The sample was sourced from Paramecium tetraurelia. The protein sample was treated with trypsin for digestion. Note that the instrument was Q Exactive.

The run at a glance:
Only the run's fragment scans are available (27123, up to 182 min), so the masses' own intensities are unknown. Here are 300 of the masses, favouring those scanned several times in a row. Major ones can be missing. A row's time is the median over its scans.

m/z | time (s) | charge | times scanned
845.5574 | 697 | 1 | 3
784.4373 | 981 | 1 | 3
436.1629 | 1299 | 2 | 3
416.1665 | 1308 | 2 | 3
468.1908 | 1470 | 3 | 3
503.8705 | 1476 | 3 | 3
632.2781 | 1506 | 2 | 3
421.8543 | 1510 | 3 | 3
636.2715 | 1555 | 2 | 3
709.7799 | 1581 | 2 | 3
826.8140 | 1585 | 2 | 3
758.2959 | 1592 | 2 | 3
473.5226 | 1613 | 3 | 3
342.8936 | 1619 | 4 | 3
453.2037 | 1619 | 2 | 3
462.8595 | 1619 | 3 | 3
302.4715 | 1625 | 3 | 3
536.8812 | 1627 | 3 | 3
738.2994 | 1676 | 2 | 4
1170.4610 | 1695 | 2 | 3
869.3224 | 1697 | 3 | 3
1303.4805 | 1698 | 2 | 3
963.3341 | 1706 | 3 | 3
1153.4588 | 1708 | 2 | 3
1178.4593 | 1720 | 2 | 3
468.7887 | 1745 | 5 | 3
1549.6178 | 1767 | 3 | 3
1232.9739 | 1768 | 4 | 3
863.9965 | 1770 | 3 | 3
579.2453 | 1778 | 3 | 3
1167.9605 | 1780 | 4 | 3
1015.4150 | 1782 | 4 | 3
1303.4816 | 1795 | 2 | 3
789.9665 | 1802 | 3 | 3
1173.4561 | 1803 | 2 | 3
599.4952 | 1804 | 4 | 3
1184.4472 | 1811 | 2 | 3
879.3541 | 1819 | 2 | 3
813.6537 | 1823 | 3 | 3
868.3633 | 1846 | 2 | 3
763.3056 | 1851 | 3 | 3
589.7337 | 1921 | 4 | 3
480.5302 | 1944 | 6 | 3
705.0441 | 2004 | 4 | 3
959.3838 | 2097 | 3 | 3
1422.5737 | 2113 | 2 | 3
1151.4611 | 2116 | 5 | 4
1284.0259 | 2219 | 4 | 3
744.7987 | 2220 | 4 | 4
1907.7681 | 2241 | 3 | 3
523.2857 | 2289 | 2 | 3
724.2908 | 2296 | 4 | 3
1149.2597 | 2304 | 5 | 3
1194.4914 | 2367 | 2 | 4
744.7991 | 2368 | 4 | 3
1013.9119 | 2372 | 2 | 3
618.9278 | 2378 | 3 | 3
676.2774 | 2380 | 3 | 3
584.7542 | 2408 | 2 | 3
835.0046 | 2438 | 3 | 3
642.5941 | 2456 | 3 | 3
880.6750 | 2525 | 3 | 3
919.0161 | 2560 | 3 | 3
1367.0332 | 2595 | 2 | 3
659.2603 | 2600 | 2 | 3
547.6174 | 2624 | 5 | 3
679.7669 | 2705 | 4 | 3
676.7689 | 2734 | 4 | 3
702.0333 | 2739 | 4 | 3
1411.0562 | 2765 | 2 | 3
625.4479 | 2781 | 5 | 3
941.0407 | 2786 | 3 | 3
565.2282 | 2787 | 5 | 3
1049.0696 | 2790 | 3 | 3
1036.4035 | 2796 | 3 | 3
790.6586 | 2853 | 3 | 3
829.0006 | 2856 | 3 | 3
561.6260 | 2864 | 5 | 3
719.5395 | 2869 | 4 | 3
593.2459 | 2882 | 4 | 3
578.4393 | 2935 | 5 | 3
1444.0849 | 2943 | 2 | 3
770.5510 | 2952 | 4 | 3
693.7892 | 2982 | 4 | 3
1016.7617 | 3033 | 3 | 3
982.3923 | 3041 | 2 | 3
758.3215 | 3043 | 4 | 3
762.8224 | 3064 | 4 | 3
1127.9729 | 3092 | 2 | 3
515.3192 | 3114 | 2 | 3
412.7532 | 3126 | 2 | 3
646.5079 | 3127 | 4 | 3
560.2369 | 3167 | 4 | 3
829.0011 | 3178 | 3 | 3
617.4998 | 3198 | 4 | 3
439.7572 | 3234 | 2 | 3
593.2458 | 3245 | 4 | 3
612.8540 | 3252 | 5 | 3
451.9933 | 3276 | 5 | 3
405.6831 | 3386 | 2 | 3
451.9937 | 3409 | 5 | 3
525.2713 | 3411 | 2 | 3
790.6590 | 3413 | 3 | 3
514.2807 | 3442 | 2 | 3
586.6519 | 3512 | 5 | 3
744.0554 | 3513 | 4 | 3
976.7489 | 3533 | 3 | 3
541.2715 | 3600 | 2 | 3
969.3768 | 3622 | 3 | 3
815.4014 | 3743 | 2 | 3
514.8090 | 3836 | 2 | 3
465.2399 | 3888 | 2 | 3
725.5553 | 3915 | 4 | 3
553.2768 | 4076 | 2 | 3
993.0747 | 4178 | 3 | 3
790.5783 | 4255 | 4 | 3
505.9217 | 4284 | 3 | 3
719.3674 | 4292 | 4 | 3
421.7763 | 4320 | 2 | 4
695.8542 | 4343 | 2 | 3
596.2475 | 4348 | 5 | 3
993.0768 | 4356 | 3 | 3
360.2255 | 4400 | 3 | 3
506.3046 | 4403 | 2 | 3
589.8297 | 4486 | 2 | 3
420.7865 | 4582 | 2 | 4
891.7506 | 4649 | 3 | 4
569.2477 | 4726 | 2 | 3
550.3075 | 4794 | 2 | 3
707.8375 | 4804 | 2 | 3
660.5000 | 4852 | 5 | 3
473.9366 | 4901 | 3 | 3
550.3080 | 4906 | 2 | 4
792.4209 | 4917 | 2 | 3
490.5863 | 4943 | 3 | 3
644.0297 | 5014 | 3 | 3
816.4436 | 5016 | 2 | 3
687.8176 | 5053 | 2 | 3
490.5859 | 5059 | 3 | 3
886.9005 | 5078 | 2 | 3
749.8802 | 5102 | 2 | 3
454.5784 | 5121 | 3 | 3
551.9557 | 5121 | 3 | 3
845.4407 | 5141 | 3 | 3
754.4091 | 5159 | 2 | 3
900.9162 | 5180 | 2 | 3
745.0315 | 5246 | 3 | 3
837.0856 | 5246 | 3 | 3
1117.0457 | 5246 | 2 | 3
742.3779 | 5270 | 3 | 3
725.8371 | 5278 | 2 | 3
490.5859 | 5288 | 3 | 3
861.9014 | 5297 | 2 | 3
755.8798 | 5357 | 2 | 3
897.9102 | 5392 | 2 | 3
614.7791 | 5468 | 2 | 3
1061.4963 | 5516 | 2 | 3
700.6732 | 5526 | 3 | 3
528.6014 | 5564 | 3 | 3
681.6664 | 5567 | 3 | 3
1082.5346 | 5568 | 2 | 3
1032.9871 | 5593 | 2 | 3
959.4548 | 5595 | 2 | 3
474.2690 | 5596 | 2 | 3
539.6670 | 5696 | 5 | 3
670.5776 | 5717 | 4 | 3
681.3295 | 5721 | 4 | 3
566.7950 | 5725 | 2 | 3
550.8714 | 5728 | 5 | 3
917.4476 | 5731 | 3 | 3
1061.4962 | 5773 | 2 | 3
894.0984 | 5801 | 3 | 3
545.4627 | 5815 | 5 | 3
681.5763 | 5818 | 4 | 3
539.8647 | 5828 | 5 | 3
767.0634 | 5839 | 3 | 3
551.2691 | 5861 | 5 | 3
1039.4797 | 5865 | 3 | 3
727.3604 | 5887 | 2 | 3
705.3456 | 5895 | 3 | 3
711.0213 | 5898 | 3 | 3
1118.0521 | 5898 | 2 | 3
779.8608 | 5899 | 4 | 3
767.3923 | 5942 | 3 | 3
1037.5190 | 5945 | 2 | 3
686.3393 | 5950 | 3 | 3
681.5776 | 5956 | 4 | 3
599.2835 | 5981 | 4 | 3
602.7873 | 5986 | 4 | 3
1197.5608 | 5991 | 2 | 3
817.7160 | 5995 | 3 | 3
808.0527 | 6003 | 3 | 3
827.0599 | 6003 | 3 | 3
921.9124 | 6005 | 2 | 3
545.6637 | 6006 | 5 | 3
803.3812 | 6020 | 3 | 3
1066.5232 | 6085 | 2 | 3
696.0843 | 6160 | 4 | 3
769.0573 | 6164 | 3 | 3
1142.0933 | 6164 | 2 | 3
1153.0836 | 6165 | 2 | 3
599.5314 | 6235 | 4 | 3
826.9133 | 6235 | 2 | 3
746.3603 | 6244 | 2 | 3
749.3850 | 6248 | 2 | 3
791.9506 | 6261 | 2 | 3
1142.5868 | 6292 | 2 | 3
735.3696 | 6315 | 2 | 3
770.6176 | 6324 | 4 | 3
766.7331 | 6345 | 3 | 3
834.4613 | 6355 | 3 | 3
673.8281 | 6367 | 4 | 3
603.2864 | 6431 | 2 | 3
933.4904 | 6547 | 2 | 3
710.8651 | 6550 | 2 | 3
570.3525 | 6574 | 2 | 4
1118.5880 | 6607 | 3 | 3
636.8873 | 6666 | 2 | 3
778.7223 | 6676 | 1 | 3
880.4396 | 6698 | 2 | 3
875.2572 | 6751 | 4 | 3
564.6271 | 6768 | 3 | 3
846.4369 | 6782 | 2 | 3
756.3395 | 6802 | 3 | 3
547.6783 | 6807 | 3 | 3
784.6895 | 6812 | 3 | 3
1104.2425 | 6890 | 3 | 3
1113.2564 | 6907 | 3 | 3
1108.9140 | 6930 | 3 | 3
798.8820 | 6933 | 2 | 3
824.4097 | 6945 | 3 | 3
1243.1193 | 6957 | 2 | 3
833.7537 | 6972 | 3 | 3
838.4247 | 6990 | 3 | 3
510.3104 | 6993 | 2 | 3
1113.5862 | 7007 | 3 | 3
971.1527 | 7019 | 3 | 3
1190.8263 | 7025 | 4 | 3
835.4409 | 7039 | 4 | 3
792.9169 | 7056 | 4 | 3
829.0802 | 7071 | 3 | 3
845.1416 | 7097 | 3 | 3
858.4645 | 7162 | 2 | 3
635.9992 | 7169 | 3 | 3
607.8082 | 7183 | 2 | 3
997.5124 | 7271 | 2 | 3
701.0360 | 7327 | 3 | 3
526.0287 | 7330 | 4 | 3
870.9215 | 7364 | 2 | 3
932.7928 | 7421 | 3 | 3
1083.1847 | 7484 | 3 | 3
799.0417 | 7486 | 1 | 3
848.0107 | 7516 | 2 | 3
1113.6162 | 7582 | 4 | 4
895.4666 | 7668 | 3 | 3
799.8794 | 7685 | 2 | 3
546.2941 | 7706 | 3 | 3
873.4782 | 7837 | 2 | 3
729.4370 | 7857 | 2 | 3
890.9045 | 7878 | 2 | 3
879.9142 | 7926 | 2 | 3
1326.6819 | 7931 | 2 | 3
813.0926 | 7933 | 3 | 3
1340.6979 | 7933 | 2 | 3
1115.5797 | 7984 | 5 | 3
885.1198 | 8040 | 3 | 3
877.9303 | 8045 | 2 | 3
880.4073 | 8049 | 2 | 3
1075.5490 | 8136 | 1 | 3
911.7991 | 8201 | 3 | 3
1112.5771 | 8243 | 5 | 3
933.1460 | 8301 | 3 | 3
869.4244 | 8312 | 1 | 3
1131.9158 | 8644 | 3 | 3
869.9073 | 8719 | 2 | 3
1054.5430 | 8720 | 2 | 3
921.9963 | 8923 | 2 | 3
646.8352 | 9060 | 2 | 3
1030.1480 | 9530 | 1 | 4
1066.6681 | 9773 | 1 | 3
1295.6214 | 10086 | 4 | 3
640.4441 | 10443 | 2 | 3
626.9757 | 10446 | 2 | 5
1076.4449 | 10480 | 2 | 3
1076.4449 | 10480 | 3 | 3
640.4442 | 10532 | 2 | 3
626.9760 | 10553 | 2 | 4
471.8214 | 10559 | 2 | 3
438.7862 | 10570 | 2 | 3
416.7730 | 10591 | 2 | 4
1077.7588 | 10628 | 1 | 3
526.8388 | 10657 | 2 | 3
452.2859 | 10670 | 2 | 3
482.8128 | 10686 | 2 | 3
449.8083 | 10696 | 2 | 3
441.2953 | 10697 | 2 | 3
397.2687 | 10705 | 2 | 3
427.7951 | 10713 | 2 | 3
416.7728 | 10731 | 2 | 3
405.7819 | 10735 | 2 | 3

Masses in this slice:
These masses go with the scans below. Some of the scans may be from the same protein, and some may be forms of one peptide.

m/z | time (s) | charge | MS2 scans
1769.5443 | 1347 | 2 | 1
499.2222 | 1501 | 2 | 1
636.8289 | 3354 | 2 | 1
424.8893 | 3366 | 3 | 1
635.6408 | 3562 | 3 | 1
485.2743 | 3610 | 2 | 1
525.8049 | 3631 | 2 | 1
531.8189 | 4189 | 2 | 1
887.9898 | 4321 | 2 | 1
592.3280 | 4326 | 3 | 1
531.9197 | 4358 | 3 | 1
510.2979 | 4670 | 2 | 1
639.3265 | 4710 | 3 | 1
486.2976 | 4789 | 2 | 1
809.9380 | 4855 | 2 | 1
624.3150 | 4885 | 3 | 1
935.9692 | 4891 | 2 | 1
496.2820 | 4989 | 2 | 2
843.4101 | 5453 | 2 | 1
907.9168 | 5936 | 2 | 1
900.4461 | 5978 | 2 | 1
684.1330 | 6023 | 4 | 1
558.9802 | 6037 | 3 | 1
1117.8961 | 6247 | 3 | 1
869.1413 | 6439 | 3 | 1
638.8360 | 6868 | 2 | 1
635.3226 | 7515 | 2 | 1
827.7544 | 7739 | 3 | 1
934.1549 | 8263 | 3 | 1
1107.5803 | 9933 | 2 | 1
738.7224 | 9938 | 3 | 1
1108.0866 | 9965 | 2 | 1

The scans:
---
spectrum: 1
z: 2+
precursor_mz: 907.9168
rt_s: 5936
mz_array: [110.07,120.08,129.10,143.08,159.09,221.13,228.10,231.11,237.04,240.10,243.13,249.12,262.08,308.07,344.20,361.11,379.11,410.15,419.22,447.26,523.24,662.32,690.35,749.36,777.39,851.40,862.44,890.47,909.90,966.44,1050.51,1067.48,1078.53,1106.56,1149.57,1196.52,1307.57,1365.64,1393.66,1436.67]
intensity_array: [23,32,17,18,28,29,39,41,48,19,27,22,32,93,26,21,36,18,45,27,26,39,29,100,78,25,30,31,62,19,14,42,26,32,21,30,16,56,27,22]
Sequence: FTLEQETDSLQLCGCK
Estimated confidence: 90%
Protein: Iron-binding zinc finger CDGSH type domain-containing protein (GSPATT00017589001, A0DJM8)
Labelled peaks: {"410.15": "y4", "523.24": "y5 +L", "851.40": "y8 +SLQ", "966.44": "y9 +D", "1067.48": "y10 +T", "1196.52": "y11 +E", "249.12": "b2 +FT", "129.10": "y1-H2O", "1307.57": "y12-NH3", "231.11": "b2-H2O", "344.20": "b3-H2O", "221.13": "a2", "120.08": "immonium F"}

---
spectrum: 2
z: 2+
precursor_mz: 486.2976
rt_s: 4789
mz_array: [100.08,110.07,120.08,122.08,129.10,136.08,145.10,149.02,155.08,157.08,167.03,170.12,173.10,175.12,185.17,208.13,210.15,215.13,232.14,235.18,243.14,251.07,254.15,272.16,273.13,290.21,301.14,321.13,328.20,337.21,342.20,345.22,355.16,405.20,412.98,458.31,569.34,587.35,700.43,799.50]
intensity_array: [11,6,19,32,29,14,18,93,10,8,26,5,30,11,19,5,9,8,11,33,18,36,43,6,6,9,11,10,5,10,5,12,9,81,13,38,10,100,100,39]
Sequence: ATVIEIIGR
Estimated confidence: 99%
Protein: Chromosome undetermined scaffold_11, whole genome shotgun sequence (GSPATT00003033001, A0BII3)
Labelled peaks: {"175.12": "y1 +R", "232.14": "y2 +G", "345.22": "y3 +I", "458.31": "y4 +I", "587.35": "y5 +E", "700.43": "y6 +I", "799.50": "y7 +V", "272.16": "b3 +ATV", "328.20": "y3-NH3", "569.34": "y5-H2O", "155.08": "b2-H2O", "254.15": "b3-H2O", "145.10": "a2", "243.14": "int(IE)", "342.20": "int(VIE)"}

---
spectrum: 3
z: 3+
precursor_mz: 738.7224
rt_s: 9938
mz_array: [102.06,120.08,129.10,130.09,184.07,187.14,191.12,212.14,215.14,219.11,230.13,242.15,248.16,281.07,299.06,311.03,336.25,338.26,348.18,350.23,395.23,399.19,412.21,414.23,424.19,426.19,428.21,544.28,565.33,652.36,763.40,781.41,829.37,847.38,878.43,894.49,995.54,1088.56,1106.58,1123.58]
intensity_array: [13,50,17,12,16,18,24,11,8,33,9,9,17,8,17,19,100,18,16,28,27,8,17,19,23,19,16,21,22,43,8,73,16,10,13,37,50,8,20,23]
Sequence: FAETIESSIIQTIESGLFTK
Estimated confidence: 90%
Protein: Isocitrate dehydrogenase [NADP] (GSPATT00005218001, A0BPK2)
Labelled peaks: {"248.16": "y2 +TK", "395.23": "y3 +F", "565.33": "y5 +GL", "652.36": "y6 +S", "781.41": "y7 +E", "894.49": "y8 +I", "995.54": "y9 +T", "1123.58": "y10 +Q", "219.11": "b2 +FA", "129.10": "y1-H2O", "130.09": "y1-NH3", "763.40": "y7-H2O", "1106.58": "y10-NH3", "544.28": "b5-H2O", "847.38": "b8-H2O", "191.12": "a2", "187.14": "int(TI-CO)", "215.14": "int(TI)", "242.15": "int(IQ)", "102.06": "immonium E", "120.08": "immonium F"}

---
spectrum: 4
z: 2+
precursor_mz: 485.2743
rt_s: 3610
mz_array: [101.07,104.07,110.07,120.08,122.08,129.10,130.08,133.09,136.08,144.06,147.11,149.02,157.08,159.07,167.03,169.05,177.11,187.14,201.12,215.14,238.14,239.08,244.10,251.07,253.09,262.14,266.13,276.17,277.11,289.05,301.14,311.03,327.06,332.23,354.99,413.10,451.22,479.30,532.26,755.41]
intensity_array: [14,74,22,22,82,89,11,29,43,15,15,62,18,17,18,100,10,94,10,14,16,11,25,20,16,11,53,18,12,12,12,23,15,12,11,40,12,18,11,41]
Sequence: TIFEFKGK
Estimated confidence: 98%
Protein: Isocitrate dehydrogenase [NADP] (GSPATT00005218001, A0BPK2)
Labelled peaks: {"147.11": "y1 +K", "332.23": "y3 +KG", "479.30": "y4 +F", "755.41": "y6 +FE", "215.14": "b2 +TI", "129.10": "y1-H2O", "130.08": "y1-NH3", "187.14": "a2", "120.08": "immonium F"}

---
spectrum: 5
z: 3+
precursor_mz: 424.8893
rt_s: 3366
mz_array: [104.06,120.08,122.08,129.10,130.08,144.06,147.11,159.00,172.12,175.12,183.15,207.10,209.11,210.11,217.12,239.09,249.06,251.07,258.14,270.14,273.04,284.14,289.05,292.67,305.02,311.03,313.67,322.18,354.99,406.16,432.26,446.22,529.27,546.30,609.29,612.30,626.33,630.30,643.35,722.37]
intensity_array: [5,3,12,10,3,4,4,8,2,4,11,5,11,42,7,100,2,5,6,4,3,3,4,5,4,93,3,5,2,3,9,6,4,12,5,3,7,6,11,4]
Sequence: KMWPSPNGSIR
Estimated confidence: 99%
Protein: Isocitrate dehydrogenase [NADP] (GSPATT00005218001, A0BPK2)
Labelled peaks: {"175.12": "y1 +R", "432.26": "y4 +GSI", "546.30": "y5 +N", "643.35": "y6 +P", "322.18": "y6^2", "446.22": "b3 +KMW", "630.30": "b5 +PS", "529.27": "y5-NH3", "626.33": "y6-NH3", "313.67": "y6-NH3^2", "612.30": "b5-H2O"}

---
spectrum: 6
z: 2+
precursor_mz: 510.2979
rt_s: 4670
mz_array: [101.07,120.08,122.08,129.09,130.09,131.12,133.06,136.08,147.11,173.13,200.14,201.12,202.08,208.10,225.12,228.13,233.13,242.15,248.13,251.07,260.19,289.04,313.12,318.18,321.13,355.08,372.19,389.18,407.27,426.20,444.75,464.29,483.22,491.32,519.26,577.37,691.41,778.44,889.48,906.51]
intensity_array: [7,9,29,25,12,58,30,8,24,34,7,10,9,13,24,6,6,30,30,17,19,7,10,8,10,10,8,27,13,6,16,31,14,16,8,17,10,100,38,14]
Sequence: LQSNLGFLK
Estimated confidence: 99%
Protein: Isocitrate dehydrogenase [NADP] (GSPATT00005218001, A0BPK2)
Labelled peaks: {"260.19": "y2 +LK", "407.27": "y3 +F", "464.29": "y4 +G", "577.37": "y5 +L", "691.41": "y6 +N", "778.44": "y7 +S", "906.51": "y8 +Q", "242.15": "b2 +LQ", "130.09": "y1-NH3", "889.48": "y8-NH3", "444.75": "y8-H2O^2", "225.12": "b2-NH3", "426.20": "b4-NH3", "200.14": "int(NL-CO)", "202.08": "int(SN)", "228.13": "int(NL)", "318.18": "int(LGF)", "372.19": "int(SNLG)", "101.07": "immonium Q", "120.08": "immonium F"}

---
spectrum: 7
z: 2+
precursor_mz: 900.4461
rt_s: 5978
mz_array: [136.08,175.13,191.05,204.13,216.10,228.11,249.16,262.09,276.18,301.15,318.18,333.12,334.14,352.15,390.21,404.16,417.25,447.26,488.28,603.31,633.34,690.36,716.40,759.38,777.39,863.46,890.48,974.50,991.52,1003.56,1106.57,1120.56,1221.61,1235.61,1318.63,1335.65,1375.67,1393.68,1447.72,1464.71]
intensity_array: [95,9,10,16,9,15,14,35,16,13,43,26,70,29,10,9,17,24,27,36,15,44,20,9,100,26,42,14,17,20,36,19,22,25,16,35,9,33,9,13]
Sequence: STYLNTEQFIDAVNGK
Estimated confidence: 99%
Protein: Isocitrate dehydrogenase [NADP] (GSPATT00005218001, A0BPK2)
Labelled peaks: {"204.13": "y2 +GK", "318.18": "y3 +N", "417.25": "y4 +V", "488.28": "y5 +A", "603.31": "y6 +D", "863.46": "y8 +FI", "991.52": "y9 +Q", "1120.56": "y10 +E", "1221.61": "y11 +T", "1335.65": "y12 +N", "352.15": "b3 +STY", "301.15": "y3-NH3", "974.50": "y9-NH3", "1318.63": "y12-NH3", "334.14": "b3-H2O", "136.08": "immonium Y"}

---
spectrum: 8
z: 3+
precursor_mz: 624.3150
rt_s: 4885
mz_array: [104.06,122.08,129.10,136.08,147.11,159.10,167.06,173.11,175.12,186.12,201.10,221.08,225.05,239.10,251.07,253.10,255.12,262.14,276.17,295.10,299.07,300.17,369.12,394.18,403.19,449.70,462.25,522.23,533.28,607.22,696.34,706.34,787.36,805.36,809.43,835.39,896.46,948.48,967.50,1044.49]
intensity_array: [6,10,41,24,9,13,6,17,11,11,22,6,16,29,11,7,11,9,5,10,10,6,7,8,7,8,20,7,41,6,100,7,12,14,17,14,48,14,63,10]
Sequence: GKETSTNSVASIYAWTR
Estimated confidence: 99%
Protein: Isocitrate dehydrogenase [NADP] (GSPATT00005218001, A0BPK2)
Labelled peaks: {"175.12": "y1 +R", "276.17": "y2 +T", "462.25": "y3 +W", "533.28": "y4 +A", "696.34": "y5 +Y", "809.43": "y6 +I", "896.46": "y7 +S", "967.50": "y8 +A", "186.12": "b2 +GK", "805.36": "b8", "403.19": "b8^2", "787.36": "b8-H2O", "394.18": "b8-H2O^2", "1044.49": "b11-H2O", "136.08": "immonium Y"}

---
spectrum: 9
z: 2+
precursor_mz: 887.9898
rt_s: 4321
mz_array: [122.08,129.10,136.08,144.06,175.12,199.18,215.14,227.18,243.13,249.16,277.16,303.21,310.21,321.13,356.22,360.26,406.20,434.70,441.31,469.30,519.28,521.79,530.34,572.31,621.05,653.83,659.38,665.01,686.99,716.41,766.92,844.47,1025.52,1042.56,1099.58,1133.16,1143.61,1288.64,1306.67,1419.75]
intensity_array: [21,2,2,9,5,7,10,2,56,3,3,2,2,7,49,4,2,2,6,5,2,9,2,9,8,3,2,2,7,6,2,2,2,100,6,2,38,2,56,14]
Sequence: LELIYTPTQGEQVKR
Estimated confidence: 99%
Protein: Isocitrate dehydrogenase [NADP] (GSPATT00005218001, A0BPK2)
Labelled peaks: {"175.12": "y1 +R", "303.21": "y2 +K", "530.34": "y4 +QV", "659.38": "y5 +E", "716.41": "y6 +G", "844.47": "y7 +Q", "1042.56": "y9 +PT", "521.79": "y9^2", "1143.61": "y10 +T", "572.31": "y10^2", "1306.67": "y11 +Y", "653.83": "y11^2", "1419.75": "y12 +I", "766.92": "y13^2 +L", "243.13": "b2 +LE", "356.22": "b3 +L", "469.30": "b4 +I", "1025.52": "y9-NH3", "1288.64": "y11-H2O", "1099.58": "b10-NH3", "215.14": "a2", "441.31": "a4", "199.18": "int(LI-CO)", "227.18": "int(LI)", "249.16": "int(IY-CO)", "277.16": "int(IY)", "519.28": "int(ELIY)", "136.08": "immonium Y"}

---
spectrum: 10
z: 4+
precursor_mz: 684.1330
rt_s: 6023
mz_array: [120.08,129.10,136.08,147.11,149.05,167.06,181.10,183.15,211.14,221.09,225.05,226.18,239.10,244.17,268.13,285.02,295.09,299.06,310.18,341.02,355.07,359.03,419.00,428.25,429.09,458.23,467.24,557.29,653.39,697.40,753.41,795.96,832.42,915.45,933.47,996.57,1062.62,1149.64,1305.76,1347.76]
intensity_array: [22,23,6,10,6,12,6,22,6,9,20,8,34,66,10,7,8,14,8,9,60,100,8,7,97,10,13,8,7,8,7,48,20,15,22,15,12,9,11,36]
Sequence: KAEVEQFTPIPTSPVLGPIKIEDPK
Estimated confidence: 90%
Protein: Iron-binding zinc finger CDGSH type domain-containing protein (GSPATT00017589001, A0DJM8)
Labelled peaks: {"147.11": "y1 +K", "244.17": "y2 +P", "996.57": "y9", "1305.76": "y12 +PVL", "653.39": "y12^2", "795.96": "y15^2 +PTS", "428.25": "b4", "557.29": "b5 +E", "832.42": "b7 +QF", "933.47": "b8 +T", "467.24": "b8^2", "129.10": "y1-H2O", "915.45": "b8-H2O", "458.23": "b8-H2O^2", "120.08": "immonium F"}

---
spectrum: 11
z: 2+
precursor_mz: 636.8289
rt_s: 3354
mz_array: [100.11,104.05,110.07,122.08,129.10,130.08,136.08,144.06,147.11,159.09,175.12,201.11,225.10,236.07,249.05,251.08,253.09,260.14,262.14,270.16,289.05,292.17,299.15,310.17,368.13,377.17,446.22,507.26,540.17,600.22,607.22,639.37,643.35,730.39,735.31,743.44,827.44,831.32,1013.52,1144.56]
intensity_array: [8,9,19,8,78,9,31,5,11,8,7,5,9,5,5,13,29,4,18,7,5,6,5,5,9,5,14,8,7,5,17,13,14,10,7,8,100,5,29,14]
Same neutral mass as scan 5, at another charge and at about the same time. Recurring here: scan 5's b3, y1 and y6.
Sequence: KMWPSPNGSIR
Estimated confidence: 99%
Protein: Isocitrate dehydrogenase [NADP] (GSPATT00005218001, A0BPK2)
Labelled peaks: {"175.12": "y1 +R", "643.35": "y6", "730.39": "y7 +S", "827.44": "y8 +P", "1013.52": "y9 +W", "507.26": "y9^2", "1144.56": "y10 +M", "260.14": "b2 +KM", "446.22": "b3 +W", "104.05": "immonium M", "159.09": "immonium W"}

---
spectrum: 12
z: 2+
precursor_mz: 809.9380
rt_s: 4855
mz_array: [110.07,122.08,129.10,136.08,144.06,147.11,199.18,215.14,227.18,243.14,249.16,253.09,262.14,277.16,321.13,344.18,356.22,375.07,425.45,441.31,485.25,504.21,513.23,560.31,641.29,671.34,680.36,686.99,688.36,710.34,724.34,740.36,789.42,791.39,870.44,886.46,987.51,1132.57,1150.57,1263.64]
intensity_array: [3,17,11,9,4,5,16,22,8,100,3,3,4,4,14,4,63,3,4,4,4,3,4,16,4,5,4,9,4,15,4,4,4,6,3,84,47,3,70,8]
Relative to scan 9, this peptide measures about 156.10 Da lighter. Recurring here: that scan's b2 and b3. Moved by the same mass: scan 9's y2 to 147.11 (y1 here), y6 to 560.31 (y5 here), y7 to 688.36 (y6 here), y9 to 886.46 (y8 here), y10 to 987.51 (y9 here).
Sequence: LELIYTPTQGEQVK
Estimated confidence: 99%
Protein: Isocitrate dehydrogenase [NADP] (GSPATT00005218001, A0BPK2)
Labelled peaks: {"147.11": "y1 +K", "560.31": "y5", "688.36": "y6 +Q", "789.42": "y7 +T", "886.46": "y8 +P", "987.51": "y9 +T", "1150.57": "y10 +Y", "1263.64": "y11 +I", "243.14": "b2 +LE", "356.22": "b3 +L", "129.10": "y1-H2O", "671.34": "y6-NH3", "485.25": "y9-H2O^2", "1132.57": "y10-H2O", "680.36": "y12-NH3^2", "215.14": "a2", "199.18": "int(LI-CO)", "227.18": "int(LI)", "249.16": "int(IY-CO)", "277.16": "int(IY)", "513.23": "int(PTQGE)", "641.29": "int(PTQGEQ)", "136.08": "immonium Y"}

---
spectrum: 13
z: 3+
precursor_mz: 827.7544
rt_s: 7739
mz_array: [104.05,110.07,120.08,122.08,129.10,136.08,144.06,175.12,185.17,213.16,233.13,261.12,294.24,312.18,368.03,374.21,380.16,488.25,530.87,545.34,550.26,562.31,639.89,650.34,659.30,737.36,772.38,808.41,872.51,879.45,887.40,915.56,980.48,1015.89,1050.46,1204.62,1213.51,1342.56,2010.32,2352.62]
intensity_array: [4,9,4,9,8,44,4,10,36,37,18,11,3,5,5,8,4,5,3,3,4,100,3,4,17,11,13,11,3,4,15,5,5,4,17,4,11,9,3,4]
Sequence: LVLPYLNVNLEYYDLSMEHR
Estimated confidence: 90%
Protein: Isocitrate dehydrogenase [NADP] (GSPATT00005218001, A0BPK2)
Labelled peaks: {"175.12": "y1 +R", "312.18": "y2 +H", "659.30": "y5 +SME", "772.38": "y6 +L", "887.40": "y7 +D", "1050.46": "y8 +Y", "1213.51": "y9 +Y", "1342.56": "y10 +E", "213.16": "b2 +LV", "185.17": "a2", "233.13": "int(PY-CO)", "261.12": "int(PY)", "374.21": "int(LPY)", "488.25": "int(PYLN)", "104.05": "immonium M", "110.07": "immonium H", "136.08": "immonium Y"}

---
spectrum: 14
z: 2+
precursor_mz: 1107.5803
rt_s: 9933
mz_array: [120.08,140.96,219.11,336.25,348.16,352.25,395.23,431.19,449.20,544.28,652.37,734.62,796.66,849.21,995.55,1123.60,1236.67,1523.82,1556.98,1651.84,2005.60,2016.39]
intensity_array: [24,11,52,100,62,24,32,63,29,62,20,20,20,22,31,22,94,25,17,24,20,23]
The same neutral mass as scan 3, at another charge and at about the same time. The peaks in common include that scan's b2, y3, y6, y9 and y10.
Sequence: FAETIESSIIQTIESGLFTK
Estimated confidence: 90%
Protein: Isocitrate dehydrogenase [NADP] (GSPATT00005218001, A0BPK2)
Labelled peaks: {"395.23": "y3 +FTK", "652.37": "y6 +SGL", "995.55": "y9 +TIE", "1123.60": "y10 +Q", "1236.67": "y11 +I", "1523.82": "y14 +SSI", "219.11": "b2 +FA", "348.16": "b3 +E", "449.20": "b4 +T", "431.19": "b4-H2O", "544.28": "b5-H2O", "120.08": "immonium F"}

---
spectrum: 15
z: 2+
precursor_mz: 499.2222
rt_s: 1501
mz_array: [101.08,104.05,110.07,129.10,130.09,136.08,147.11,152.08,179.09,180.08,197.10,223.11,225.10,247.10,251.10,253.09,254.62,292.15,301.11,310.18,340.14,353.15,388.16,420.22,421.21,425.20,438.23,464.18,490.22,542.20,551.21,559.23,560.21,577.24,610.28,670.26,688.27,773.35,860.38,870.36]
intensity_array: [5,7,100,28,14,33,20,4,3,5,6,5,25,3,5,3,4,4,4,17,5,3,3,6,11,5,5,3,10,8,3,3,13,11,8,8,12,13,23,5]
Sequence: HSYGDQYK
Estimated confidence: 99%
Protein: Isocitrate dehydrogenase [NADP] (GSPATT00005218001, A0BPK2)
Labelled peaks: {"147.11": "y1 +K", "310.18": "y2 +Y", "438.23": "y3 +Q", "610.28": "y5 +GD", "773.35": "y6 +Y", "860.38": "y7 +S", "225.10": "b2 +HS", "388.16": "b3 +Y", "560.21": "b5 +GD", "688.27": "b6 +Q", "129.10": "y1-H2O", "130.09": "y1-NH3", "421.21": "y3-NH3", "542.20": "b5-H2O", "670.26": "b6-H2O", "197.10": "a2", "490.22": "parent-H2O^2", "223.11": "int(SY-CO)", "251.10": "int(SY)", "301.11": "int(GDQ)", "464.18": "int(YGDQ)", "110.07": "immonium H", "136.08": "immonium Y"}

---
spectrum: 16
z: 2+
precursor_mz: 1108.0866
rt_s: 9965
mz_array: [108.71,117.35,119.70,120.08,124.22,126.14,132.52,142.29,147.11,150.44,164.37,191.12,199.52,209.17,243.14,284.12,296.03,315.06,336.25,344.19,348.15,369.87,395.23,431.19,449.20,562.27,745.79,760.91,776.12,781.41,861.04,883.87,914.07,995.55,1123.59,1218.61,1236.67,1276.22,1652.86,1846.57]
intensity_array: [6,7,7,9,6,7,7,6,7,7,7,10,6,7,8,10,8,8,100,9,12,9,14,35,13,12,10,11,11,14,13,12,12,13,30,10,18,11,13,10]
Sequence: FAETIESSIIQTIESGLFTK as its M+1 isotope
Estimated confidence: 90%
Protein: Isocitrate dehydrogenase [NADP] (GSPATT00005218001, A0BPK2)
Labelled peaks: {"147.11": "y1 +K", "395.23": "y3 +FT", "781.41": "y7", "995.55": "y9 +TI", "1123.59": "y10 +Q", "1236.67": "y11 +I", "1652.86": "y15", "348.15": "b3 +FAE", "449.20": "b4 +T", "431.19": "b4-H2O", "191.12": "a2", "120.08": "immonium F"}

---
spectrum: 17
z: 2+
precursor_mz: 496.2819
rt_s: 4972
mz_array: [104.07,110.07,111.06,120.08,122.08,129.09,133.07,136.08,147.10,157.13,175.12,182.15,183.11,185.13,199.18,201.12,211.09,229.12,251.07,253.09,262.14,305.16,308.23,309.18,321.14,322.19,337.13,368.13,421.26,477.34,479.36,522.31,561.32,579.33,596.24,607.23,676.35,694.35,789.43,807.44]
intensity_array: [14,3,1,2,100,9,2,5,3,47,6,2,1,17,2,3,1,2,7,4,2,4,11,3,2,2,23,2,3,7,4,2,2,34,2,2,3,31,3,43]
Sequence: AILDGTVFR
Estimated confidence: 99%
Protein: Isocitrate dehydrogenase [NADP] (GSPATT00005218001, A0BPK2)
Labelled peaks: {"175.12": "y1 +R", "322.19": "y2 +F", "421.26": "y3 +V", "522.31": "y4 +T", "579.33": "y5 +G", "694.35": "y6 +D", "807.44": "y7 +L", "185.13": "b2 +AI", "305.16": "y2-NH3", "561.32": "y5-H2O", "676.35": "y6-H2O", "789.43": "y7-H2O", "157.13": "a2", "201.12": "int(TV)", "229.12": "int(LD)", "120.08": "immonium F"}

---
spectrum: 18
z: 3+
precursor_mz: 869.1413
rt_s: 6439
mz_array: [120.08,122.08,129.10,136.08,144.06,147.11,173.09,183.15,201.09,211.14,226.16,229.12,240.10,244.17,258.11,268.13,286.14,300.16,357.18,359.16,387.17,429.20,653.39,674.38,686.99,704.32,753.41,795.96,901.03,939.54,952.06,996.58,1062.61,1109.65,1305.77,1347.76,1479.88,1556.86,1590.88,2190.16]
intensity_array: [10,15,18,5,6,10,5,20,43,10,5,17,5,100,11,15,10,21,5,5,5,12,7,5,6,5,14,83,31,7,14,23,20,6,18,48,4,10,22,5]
Against scan 10, the neutral mass is about 128.10 Da lighter. Shared peaks include that scan's y1, y2, y9, y12, y12^2 and y15^2. Shifted by that mass: scan 10's b4 to 300.16 (b3 here), b5 to 429.20 (b4 here), b7 to 704.32 (b6 here).
Sequence: AEVEQFTPIPTSPVLGPIKIEDPK
Estimated confidence: 90%
Protein: Iron-binding zinc finger CDGSH type domain-containing protein (GSPATT00017589001, A0DJM8)
Labelled peaks: {"147.11": "y1 +K", "244.17": "y2 +P", "939.54": "y8", "996.58": "y9 +G", "1109.65": "y10 +L", "1305.77": "y12 +PV", "653.39": "y12^2", "1590.88": "y15 +PTS", "795.96": "y15^2", "901.03": "y17^2 +PI", "300.16": "b3 +AEV", "429.20": "b4 +E", "704.32": "b6 +QF", "129.10": "y1-H2O", "226.16": "y2-H2O", "173.09": "a2", "183.15": "int(PI-CO)", "211.14": "int(PI)", "240.10": "int(EQ-H2O)", "258.11": "int(EQ)", "268.13": "int(PTS-H2O)", "286.14": "int(PTS)", "357.18": "int(VEQ)", "120.08": "immonium F"}

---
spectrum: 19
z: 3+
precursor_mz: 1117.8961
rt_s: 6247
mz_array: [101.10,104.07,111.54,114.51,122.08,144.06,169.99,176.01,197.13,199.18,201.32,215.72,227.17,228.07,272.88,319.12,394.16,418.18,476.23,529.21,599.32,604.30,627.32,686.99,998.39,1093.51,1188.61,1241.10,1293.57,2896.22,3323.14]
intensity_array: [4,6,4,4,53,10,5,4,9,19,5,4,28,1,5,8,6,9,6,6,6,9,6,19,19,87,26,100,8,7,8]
Sequence: IIMTNAQVPVVPGYHGENQDPNFLLQEAEK
Estimated confidence: 60%
Protein: Uncharacterized protein (GSPATT00001876001, A0D718), if the peptide is right
Labelled peaks: {"476.23": "y4", "604.30": "y5 +Q", "1188.61": "y10", "1093.51": "y19^2", "1241.10": "y22^2 +PVV", "227.17": "b2 +II", "627.32": "b6-NH3", "199.18": "a2", "197.13": "int(VP)", "418.18": "int(MTNA)"}

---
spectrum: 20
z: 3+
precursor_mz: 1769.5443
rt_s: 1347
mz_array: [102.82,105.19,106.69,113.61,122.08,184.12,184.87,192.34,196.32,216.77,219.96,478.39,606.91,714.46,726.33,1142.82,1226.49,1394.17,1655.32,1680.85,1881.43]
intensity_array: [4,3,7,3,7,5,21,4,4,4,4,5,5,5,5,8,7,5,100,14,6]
Sequence: unassigned

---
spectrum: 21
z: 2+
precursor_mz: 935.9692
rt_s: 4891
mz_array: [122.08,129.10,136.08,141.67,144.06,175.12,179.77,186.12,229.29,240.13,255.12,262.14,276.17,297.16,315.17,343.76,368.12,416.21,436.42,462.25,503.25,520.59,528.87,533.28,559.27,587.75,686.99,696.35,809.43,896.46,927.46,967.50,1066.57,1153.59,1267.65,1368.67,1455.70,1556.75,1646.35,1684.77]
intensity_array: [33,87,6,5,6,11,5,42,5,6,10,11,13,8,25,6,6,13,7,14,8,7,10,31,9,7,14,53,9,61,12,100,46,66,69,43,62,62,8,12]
Same neutral mass as scan 8, at another charge and at about the same time. Recurring here: scan 8's y1, y2, y3, y4, y5, y6, y7 and y8.
Sequence: GKETSTNSVASIYAWTR
Estimated confidence: 99%
Protein: Isocitrate dehydrogenase [NADP] (GSPATT00005218001, A0BPK2)
Labelled peaks: {"175.12": "y1 +R", "276.17": "y2 +T", "462.25": "y3 +W", "533.28": "y4 +A", "696.35": "y5 +Y", "809.43": "y6 +I", "896.46": "y7 +S", "967.50": "y8 +A", "1066.57": "y9 +V", "1153.59": "y10 +S", "1267.65": "y11 +N", "1368.67": "y12 +T", "1455.70": "y13 +S", "1556.75": "y14 +T", "186.12": "b2 +GK", "315.17": "b3 +E", "416.21": "b4 +T", "503.25": "b5 +S", "297.16": "b3-H2O", "927.46": "parent-NH3^2", "136.08": "immonium Y"}

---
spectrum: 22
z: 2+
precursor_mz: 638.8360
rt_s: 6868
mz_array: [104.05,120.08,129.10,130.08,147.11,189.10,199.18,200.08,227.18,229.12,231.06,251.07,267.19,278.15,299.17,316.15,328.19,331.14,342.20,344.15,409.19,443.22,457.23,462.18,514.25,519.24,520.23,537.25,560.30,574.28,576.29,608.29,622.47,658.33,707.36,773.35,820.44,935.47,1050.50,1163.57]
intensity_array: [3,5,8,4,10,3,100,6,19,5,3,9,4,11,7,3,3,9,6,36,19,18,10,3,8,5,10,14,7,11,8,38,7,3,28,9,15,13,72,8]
Sequence: LIDDLVAQMMK
Estimated confidence: 99%
Protein: Isocitrate dehydrogenase [NADP] (GSPATT00005218001, A0BPK2)
Labelled peaks: {"147.11": "y1 +K", "278.15": "y2 +M", "409.19": "y3 +M", "537.25": "y4 +Q", "608.29": "y5 +A", "707.36": "y6 +V", "820.44": "y7 +L", "935.47": "y8 +D", "1050.50": "y9 +D", "1163.57": "y10 +I", "227.18": "b2 +LI", "342.20": "b3 +D", "457.23": "b4 +D", "129.10": "y1-H2O", "130.08": "y1-NH3", "519.24": "y4-H2O", "520.23": "y4-NH3", "199.18": "a2", "229.12": "int(ID)", "299.17": "int(VAQ)", "328.19": "int(DLV)", "331.14": "int(AQM)", "344.15": "int(IDD)", "443.22": "int(DDLV)", "462.18": "int(AQMM)", "104.05": "immonium M"}

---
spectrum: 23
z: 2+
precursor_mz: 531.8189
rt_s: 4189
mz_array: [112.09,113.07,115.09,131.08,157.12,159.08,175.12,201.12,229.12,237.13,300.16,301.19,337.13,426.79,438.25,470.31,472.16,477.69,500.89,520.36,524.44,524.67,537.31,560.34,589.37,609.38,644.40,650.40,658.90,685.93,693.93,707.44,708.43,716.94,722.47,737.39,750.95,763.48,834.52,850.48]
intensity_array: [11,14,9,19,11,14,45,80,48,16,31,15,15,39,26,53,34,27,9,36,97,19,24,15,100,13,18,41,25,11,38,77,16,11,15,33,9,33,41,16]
Sequence: DLALIVHGPK
Estimated confidence: 99%
Protein: Isocitrate dehydrogenase [NADP] (GSPATT00005218001, A0BPK2)
Labelled peaks: {"301.19": "y3 +GPK", "438.25": "y4 +H", "537.31": "y5 +V", "650.40": "y6 +I", "763.48": "y7 +L", "834.52": "y8 +A", "229.12": "b2 +DL", "300.16": "b3 +A", "201.12": "a2"}

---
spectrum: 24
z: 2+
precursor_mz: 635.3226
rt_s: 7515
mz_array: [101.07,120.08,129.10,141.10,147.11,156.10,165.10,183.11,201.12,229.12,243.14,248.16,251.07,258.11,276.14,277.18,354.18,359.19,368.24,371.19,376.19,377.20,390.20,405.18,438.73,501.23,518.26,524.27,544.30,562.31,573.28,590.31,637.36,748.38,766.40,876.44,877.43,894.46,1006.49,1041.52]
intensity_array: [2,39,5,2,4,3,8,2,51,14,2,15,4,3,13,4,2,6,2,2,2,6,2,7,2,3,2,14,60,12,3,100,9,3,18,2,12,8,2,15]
Sequence: DIFQEIFETK
Estimated confidence: 99%
Protein: Isocitrate dehydrogenase [NADP] (GSPATT00005218001, A0BPK2)
Labelled peaks: {"147.11": "y1 +K", "248.16": "y2 +T", "377.20": "y3 +E", "524.27": "y4 +F", "637.36": "y5 +I", "766.40": "y6 +E", "894.46": "y7 +Q", "1041.52": "y8 +F", "229.12": "b2 +DI", "376.19": "b3 +F", "129.10": "y1-H2O", "359.19": "y3-H2O", "748.38": "y6-H2O", "876.44": "y7-H2O", "877.43": "y7-NH3", "438.73": "y7-H2O^2", "201.12": "a2", "243.14": "int(EI)", "258.11": "int(QE)", "276.14": "int(FQ)", "371.19": "int(QEI)", "390.20": "int(EIF)", "405.18": "int(FQE)", "518.26": "int(IFQE)", "101.07": "immonium Q", "120.08": "immonium F"}

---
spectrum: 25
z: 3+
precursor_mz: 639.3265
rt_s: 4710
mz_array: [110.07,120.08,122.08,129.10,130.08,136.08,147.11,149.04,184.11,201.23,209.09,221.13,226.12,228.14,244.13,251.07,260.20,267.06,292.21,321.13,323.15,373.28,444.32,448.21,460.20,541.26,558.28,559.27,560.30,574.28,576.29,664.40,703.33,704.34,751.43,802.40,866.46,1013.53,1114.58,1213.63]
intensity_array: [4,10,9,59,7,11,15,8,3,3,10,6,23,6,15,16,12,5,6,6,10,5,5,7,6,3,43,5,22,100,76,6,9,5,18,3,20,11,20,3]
Sequence: DKTDDKVTFDSGYAILK
Estimated confidence: 99%
Protein: Isocitrate dehydrogenase [NADP] (GSPATT00005218001, A0BPK2)
Labelled peaks: {"147.11": "y1 +K", "260.20": "y2 +L", "373.28": "y3 +I", "444.32": "y4 +A", "664.40": "y6 +GY", "751.43": "y7 +S", "866.46": "y8 +D", "1013.53": "y9 +F", "1114.58": "y10 +T", "558.28": "y15^3", "244.13": "b2 +DK", "460.20": "b4 +TD", "703.33": "b6 +DK", "802.40": "b7 +V", "129.10": "y1-H2O", "226.12": "b2-H2O", "120.08": "immonium F", "136.08": "immonium Y"}

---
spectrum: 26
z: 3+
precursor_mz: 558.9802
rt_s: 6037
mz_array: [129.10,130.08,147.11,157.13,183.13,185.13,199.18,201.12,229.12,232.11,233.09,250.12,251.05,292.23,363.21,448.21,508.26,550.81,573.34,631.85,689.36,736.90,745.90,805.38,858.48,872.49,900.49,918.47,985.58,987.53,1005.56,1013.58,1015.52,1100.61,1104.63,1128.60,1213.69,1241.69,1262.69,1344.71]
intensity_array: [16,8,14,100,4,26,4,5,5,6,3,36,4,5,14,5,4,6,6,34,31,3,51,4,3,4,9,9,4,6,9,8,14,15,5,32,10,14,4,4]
Relative to scan 17, this peptide measures about 683.37 Da heavier. Shared peaks include that scan's b2. Shifted by that mass: scan 17's y1 to 858.48 (y7 here), y2 to 1005.56 (y8 here), y3 to 1104.63 (y9 here), y5 to 1262.69 (y11 here).
Sequence: AILDGTVFREPIICK
Estimated confidence: 99%
Protein: Isocitrate dehydrogenase [NADP] (GSPATT00005218001, A0BPK2)
Labelled peaks: {"147.11": "y1 +K", "250.12": "y2 +C", "363.21": "y3 +I", "573.34": "y5 +PI", "858.48": "y7 +RE", "1005.56": "y8 +F", "1104.63": "y9 +V", "1262.69": "y11 +GT", "631.85": "y11^2", "689.36": "y12^2 +D", "745.90": "y13^2 +L", "185.13": "b2 +AI", "129.10": "y1-H2O", "130.08": "y1-NH3", "232.11": "y2-H2O", "987.53": "y8-H2O", "736.90": "y13-H2O^2", "157.13": "a2", "201.12": "int(TV)", "229.12": "int(LD)"}

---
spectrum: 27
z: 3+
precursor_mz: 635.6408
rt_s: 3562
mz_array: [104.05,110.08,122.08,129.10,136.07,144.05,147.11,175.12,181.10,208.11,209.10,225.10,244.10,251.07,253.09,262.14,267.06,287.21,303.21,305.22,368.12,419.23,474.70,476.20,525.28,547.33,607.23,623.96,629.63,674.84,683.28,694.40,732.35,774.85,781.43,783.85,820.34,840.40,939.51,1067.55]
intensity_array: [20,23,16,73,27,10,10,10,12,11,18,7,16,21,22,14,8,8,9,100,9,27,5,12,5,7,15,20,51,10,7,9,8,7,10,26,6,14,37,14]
Sequence: QPLCDGSHQGTSFKPFR
Estimated confidence: 99%
Protein: Iron-binding zinc finger CDGSH type domain-containing protein (GSPATT00017589001, A0DJM8)
Labelled peaks: {"175.12": "y1 +R", "547.33": "y4 +KPF", "694.40": "y5 +F", "781.43": "y6 +S", "939.51": "y8 +GT", "1067.55": "y9 +Q", "674.84": "y12^2 +GSH", "732.35": "y13^2 +D", "783.85": "y14^2 +C", "840.40": "y15^2 +L", "525.28": "y9-H2O^2", "774.85": "y14-H2O^2", "208.11": "b2-H2O", "209.10": "b2-NH3", "683.28": "b7-H2O", "820.34": "b8-H2O", "474.70": "b9-H2O^2", "629.63": "parent-H2O^3"}

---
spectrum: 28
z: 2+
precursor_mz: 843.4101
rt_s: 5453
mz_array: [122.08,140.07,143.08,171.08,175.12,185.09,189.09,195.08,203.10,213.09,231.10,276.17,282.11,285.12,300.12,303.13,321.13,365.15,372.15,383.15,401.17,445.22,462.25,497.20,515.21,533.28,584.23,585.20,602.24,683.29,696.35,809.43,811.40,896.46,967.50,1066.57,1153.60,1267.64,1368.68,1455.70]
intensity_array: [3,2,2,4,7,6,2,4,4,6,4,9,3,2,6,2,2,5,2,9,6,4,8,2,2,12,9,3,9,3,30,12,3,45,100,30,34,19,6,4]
Relative to scan 8, this peptide measures about 185.12 Da lighter. Recurring here: that scan's y1, y2, y3, y4, y5, y6, y7 and y8.
Sequence: ETSTNSVASIYAWTR
Estimated confidence: 99%
Protein: Isocitrate dehydrogenase [NADP] (GSPATT00005218001, A0BPK2)
Labelled peaks: {"175.12": "y1 +R", "276.17": "y2 +T", "462.25": "y3 +W", "533.28": "y4 +A", "696.35": "y5 +Y", "809.43": "y6 +I", "896.46": "y7 +S", "967.50": "y8 +A", "1066.57": "y9 +V", "1153.60": "y10 +S", "1267.64": "y11 +N", "231.10": "b2 +ET", "445.22": "y3-NH3", "213.09": "b2-H2O", "300.12": "b3-H2O", "401.17": "b4-H2O", "515.21": "b5-H2O", "602.24": "b6-H2O", "203.10": "a2", "171.08": "int(TS-H2O)", "189.09": "int(TS)", "285.12": "int(STN-H2O)", "303.13": "int(STN)"}

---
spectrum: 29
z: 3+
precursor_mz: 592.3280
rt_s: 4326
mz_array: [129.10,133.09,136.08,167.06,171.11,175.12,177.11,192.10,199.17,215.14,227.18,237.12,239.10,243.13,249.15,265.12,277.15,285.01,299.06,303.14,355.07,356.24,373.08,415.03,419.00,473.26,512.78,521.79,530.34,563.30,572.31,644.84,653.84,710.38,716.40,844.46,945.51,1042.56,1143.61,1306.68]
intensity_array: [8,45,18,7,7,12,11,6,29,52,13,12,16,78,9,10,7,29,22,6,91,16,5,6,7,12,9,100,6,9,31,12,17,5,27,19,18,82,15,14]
Same neutral mass as scan 9, in a different charge state and at about the same time. Shared peaks include that scan's y6, y7, y9, y9^2, y10, y10^2, y11 and y11^2.
Sequence: LELIYTPTQGEQVKR
Estimated confidence: 99%
Protein: Isocitrate dehydrogenase [NADP] (GSPATT00005218001, A0BPK2)
Labelled peaks: {"530.34": "y4", "716.40": "y6 +GE", "844.46": "y7 +Q", "945.51": "y8 +T", "473.26": "y8^2", "1042.56": "y9 +P", "521.79": "y9^2", "1143.61": "y10 +T", "572.31": "y10^2", "1306.68": "y11 +Y", "653.84": "y11^2", "710.38": "y12^2 +I", "243.13": "b2 +LE", "512.78": "y9-H2O^2", "563.30": "y10-H2O^2", "644.84": "y11-H2O^2", "215.14": "a2", "227.18": "int(LI)", "237.12": "int(YT-CO)", "265.12": "int(YT)", "277.15": "int(IY)", "136.08": "immonium Y"}

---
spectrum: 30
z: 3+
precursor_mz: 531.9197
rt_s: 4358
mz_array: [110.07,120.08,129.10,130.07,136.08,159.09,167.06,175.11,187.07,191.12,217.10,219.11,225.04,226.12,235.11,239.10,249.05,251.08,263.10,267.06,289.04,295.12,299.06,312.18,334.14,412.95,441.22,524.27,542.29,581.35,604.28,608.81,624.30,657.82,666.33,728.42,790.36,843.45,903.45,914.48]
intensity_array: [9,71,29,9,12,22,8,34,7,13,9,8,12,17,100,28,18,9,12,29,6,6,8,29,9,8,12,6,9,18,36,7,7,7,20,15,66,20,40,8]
Sequence: DFDANKLWYEHR
Estimated confidence: 99%
Protein: Isocitrate dehydrogenase [NADP] (GSPATT00005218001, A0BPK2)
Labelled peaks: {"312.18": "y2 +HR", "441.22": "y3 +E", "604.28": "y4 +Y", "790.36": "y5 +W", "903.45": "y6 +L", "608.81": "y9^2 +ANK", "666.33": "y10^2 +D", "263.10": "b2 +DF", "657.82": "y10-NH3^2", "235.11": "a2", "334.14": "int(FDA)", "110.07": "immonium H", "120.08": "immonium F", "136.08": "immonium Y"}

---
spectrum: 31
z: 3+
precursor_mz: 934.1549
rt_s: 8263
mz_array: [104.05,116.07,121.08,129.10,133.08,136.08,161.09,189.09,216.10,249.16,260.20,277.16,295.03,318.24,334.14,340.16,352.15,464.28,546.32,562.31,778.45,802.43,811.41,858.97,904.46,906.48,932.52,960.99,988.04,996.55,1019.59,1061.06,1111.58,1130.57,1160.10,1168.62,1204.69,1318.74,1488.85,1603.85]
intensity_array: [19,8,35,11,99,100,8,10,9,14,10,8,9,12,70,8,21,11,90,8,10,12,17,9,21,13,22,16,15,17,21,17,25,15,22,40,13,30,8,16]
Against scan 7, the neutral mass is about 1000.57 Da heavier. Recurring here: that scan's b3. Moved by the same mass: that scan's y2 to 1204.69 (y11 here), y3 to 1318.74 (y12 here), y5 to 1488.85 (y14 here), y6 to 1603.85 (y15 here).
Sequence: STYLNTEQFIDAVNGKLQSNLGFLK
Estimated confidence: 99%
Protein: Isocitrate dehydrogenase [NADP] (GSPATT00005218001, A0BPK2)
Labelled peaks: {"260.20": "y2 +LK", "464.28": "y4 +GF", "778.45": "y7 +SNL", "1019.59": "y9 +LQ", "1204.69": "y11 +GK", "1318.74": "y12 +N", "1488.85": "y14 +AV", "1603.85": "y15 +D", "802.43": "y15^2", "858.97": "y16^2 +I", "932.52": "y17^2 +F", "996.55": "y18^2 +Q", "1061.06": "y19^2 +E", "1111.58": "y20^2 +T", "1168.62": "y21^2 +N", "189.09": "b2 +ST", "352.15": "b3 +Y", "129.10": "y1-H2O", "988.04": "y18-NH3^2", "334.14": "b3-H2O", "1160.10": "b21-H2O^2", "161.09": "a2", "216.10": "int(NT)", "249.16": "int(YL-CO)", "277.16": "int(YL)", "136.08": "immonium Y"}

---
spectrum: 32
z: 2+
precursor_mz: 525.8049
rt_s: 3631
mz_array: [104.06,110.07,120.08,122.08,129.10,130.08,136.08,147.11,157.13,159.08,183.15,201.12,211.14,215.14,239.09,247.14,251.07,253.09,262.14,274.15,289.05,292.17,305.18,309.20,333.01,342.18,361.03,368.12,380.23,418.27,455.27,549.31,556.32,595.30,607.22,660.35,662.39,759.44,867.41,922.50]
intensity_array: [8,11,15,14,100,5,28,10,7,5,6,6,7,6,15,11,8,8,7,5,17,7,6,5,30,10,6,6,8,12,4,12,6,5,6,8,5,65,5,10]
Sequence: KYPLMLGTK
Estimated confidence: 99%
Protein: Isocitrate dehydrogenase [NADP] (GSPATT00005218001, A0BPK2)
Labelled peaks: {"147.11": "y1 +K", "305.18": "y3 +GT", "418.27": "y4 +L", "549.31": "y5 +M", "662.39": "y6 +L", "759.44": "y7 +P", "380.23": "y7^2", "922.50": "y8 +Y", "292.17": "b2 +KY", "129.10": "y1-H2O", "201.12": "y4-NH3^2", "274.15": "b2-H2O", "342.18": "int(PLM)", "455.27": "int(PLML)", "136.08": "immonium Y"}

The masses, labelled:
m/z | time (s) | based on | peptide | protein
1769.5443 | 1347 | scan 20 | unlabelled | -
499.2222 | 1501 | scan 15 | HSYGDQYK | Isocitrate dehydrogenase [NADP] (A0BPK2)
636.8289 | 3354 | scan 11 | KMWPSPNGSIR | Isocitrate dehydrogenase [NADP] (A0BPK2)
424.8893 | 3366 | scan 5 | KMWPSPNGSIR | Isocitrate dehydrogenase [NADP] (A0BPK2)
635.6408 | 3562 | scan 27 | QPLCDGSHQGTSFKPFR | Iron-binding zinc finger CDGSH type domain-containing protein (A0DJM8)
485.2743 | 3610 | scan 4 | TIFEFKGK | Isocitrate dehydrogenase [NADP] (A0BPK2)
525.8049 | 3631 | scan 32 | KYPLMLGTK | Isocitrate dehydrogenase [NADP] (A0BPK2)
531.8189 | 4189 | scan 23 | DLALIVHGPK | Isocitrate dehydrogenase [NADP] (A0BPK2)
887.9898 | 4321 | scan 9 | LELIYTPTQGEQVKR | Isocitrate dehydrogenase [NADP] (A0BPK2)
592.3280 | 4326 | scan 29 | LELIYTPTQGEQVKR | Isocitrate dehydrogenase [NADP] (A0BPK2)
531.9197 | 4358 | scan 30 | DFDANKLWYEHR | Isocitrate dehydrogenase [NADP] (A0BPK2)
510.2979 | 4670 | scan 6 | LQSNLGFLK | Isocitrate dehydrogenase [NADP] (A0BPK2)
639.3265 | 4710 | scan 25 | DKTDDKVTFDSGYAILK | Isocitrate dehydrogenase [NADP] (A0BPK2)
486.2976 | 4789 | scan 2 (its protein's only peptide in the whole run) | ATVIEIIGR | Chromosome undetermined scaffold_11, whole genome shotgun sequence (A0BII3) (rests on one peptide)
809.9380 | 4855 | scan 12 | LELIYTPTQGEQVK | Isocitrate dehydrogenase [NADP] (A0BPK2)
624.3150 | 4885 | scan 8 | GKETSTNSVASIYAWTR | Isocitrate dehydrogenase [NADP] (A0BPK2)
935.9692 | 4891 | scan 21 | GKETSTNSVASIYAWTR | Isocitrate dehydrogenase [NADP] (A0BPK2)
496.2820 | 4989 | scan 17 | AILDGTVFR | Isocitrate dehydrogenase [NADP] (A0BPK2)
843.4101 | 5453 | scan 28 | ETSTNSVASIYAWTR | Isocitrate dehydrogenase [NADP] (A0BPK2)
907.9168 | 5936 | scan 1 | FTLEQETDSLQLCGCK | Iron-binding zinc finger CDGSH type domain-containing protein (A0DJM8)
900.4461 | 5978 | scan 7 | STYLNTEQFIDAVNGK | Isocitrate dehydrogenase [NADP] (A0BPK2)
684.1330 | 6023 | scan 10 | KAEVEQFTPIPTSPVLGPIKIEDPK | Iron-binding zinc finger CDGSH type domain-containing protein (A0DJM8)
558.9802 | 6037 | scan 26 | AILDGTVFREPIICK | Isocitrate dehydrogenase [NADP] (A0BPK2)
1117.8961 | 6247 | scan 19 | IIMTNAQVPVVPGYHGENQDPNFLLQEAEK (uncertain) | Uncharacterized protein (A0D718), if the peptide is right
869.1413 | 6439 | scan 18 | AEVEQFTPIPTSPVLGPIKIEDPK | Iron-binding zinc finger CDGSH type domain-containing protein (A0DJM8)
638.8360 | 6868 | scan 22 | LIDDLVAQMMK | Isocitrate dehydrogenase [NADP] (A0BPK2)
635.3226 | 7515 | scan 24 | DIFQEIFETK | Isocitrate dehydrogenase [NADP] (A0BPK2)
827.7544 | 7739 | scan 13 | LVLPYLNVNLEYYDLSMEHR | Isocitrate dehydrogenase [NADP] (A0BPK2)
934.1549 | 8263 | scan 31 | STYLNTEQFIDAVNGKLQSNLGFLK | Isocitrate dehydrogenase [NADP] (A0BPK2)
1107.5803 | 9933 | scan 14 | FAETIESSIIQTIESGLFTK | Isocitrate dehydrogenase [NADP] (A0BPK2)
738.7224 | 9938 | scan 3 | FAETIESSIIQTIESGLFTK | Isocitrate dehydrogenase [NADP] (A0BPK2)
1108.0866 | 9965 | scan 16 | FAETIESSIIQTIESGLFTK as its M+1 isotope | Isocitrate dehydrogenase [NADP] (A0BPK2)

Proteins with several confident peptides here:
- Scans 1, 10, 18 and 27: 4 peptides of Iron-binding zinc finger CDGSH type domain-containing protein (GSPATT00017589001, A0DJM8). These scans cover residues 55-79 and 96-128 of its 151 residues.
- Scans 3, 4, 5, 6, 7, 8, 9, 11, 12, 13, 14, 15, 16, 17, 21, 22, 23, 24, 25, 26, 28, 29, 30, 31 and 32: 20 peptides of Isocitrate dehydrogenase [NADP] (GSPATT00005218001, A0BPK2). These scans cover residues 43-79, 103-128, 146-153, 165-187, 216-224, 237-246, 250-272, 333-349, 366-395 and 399-423 of its 423 residues.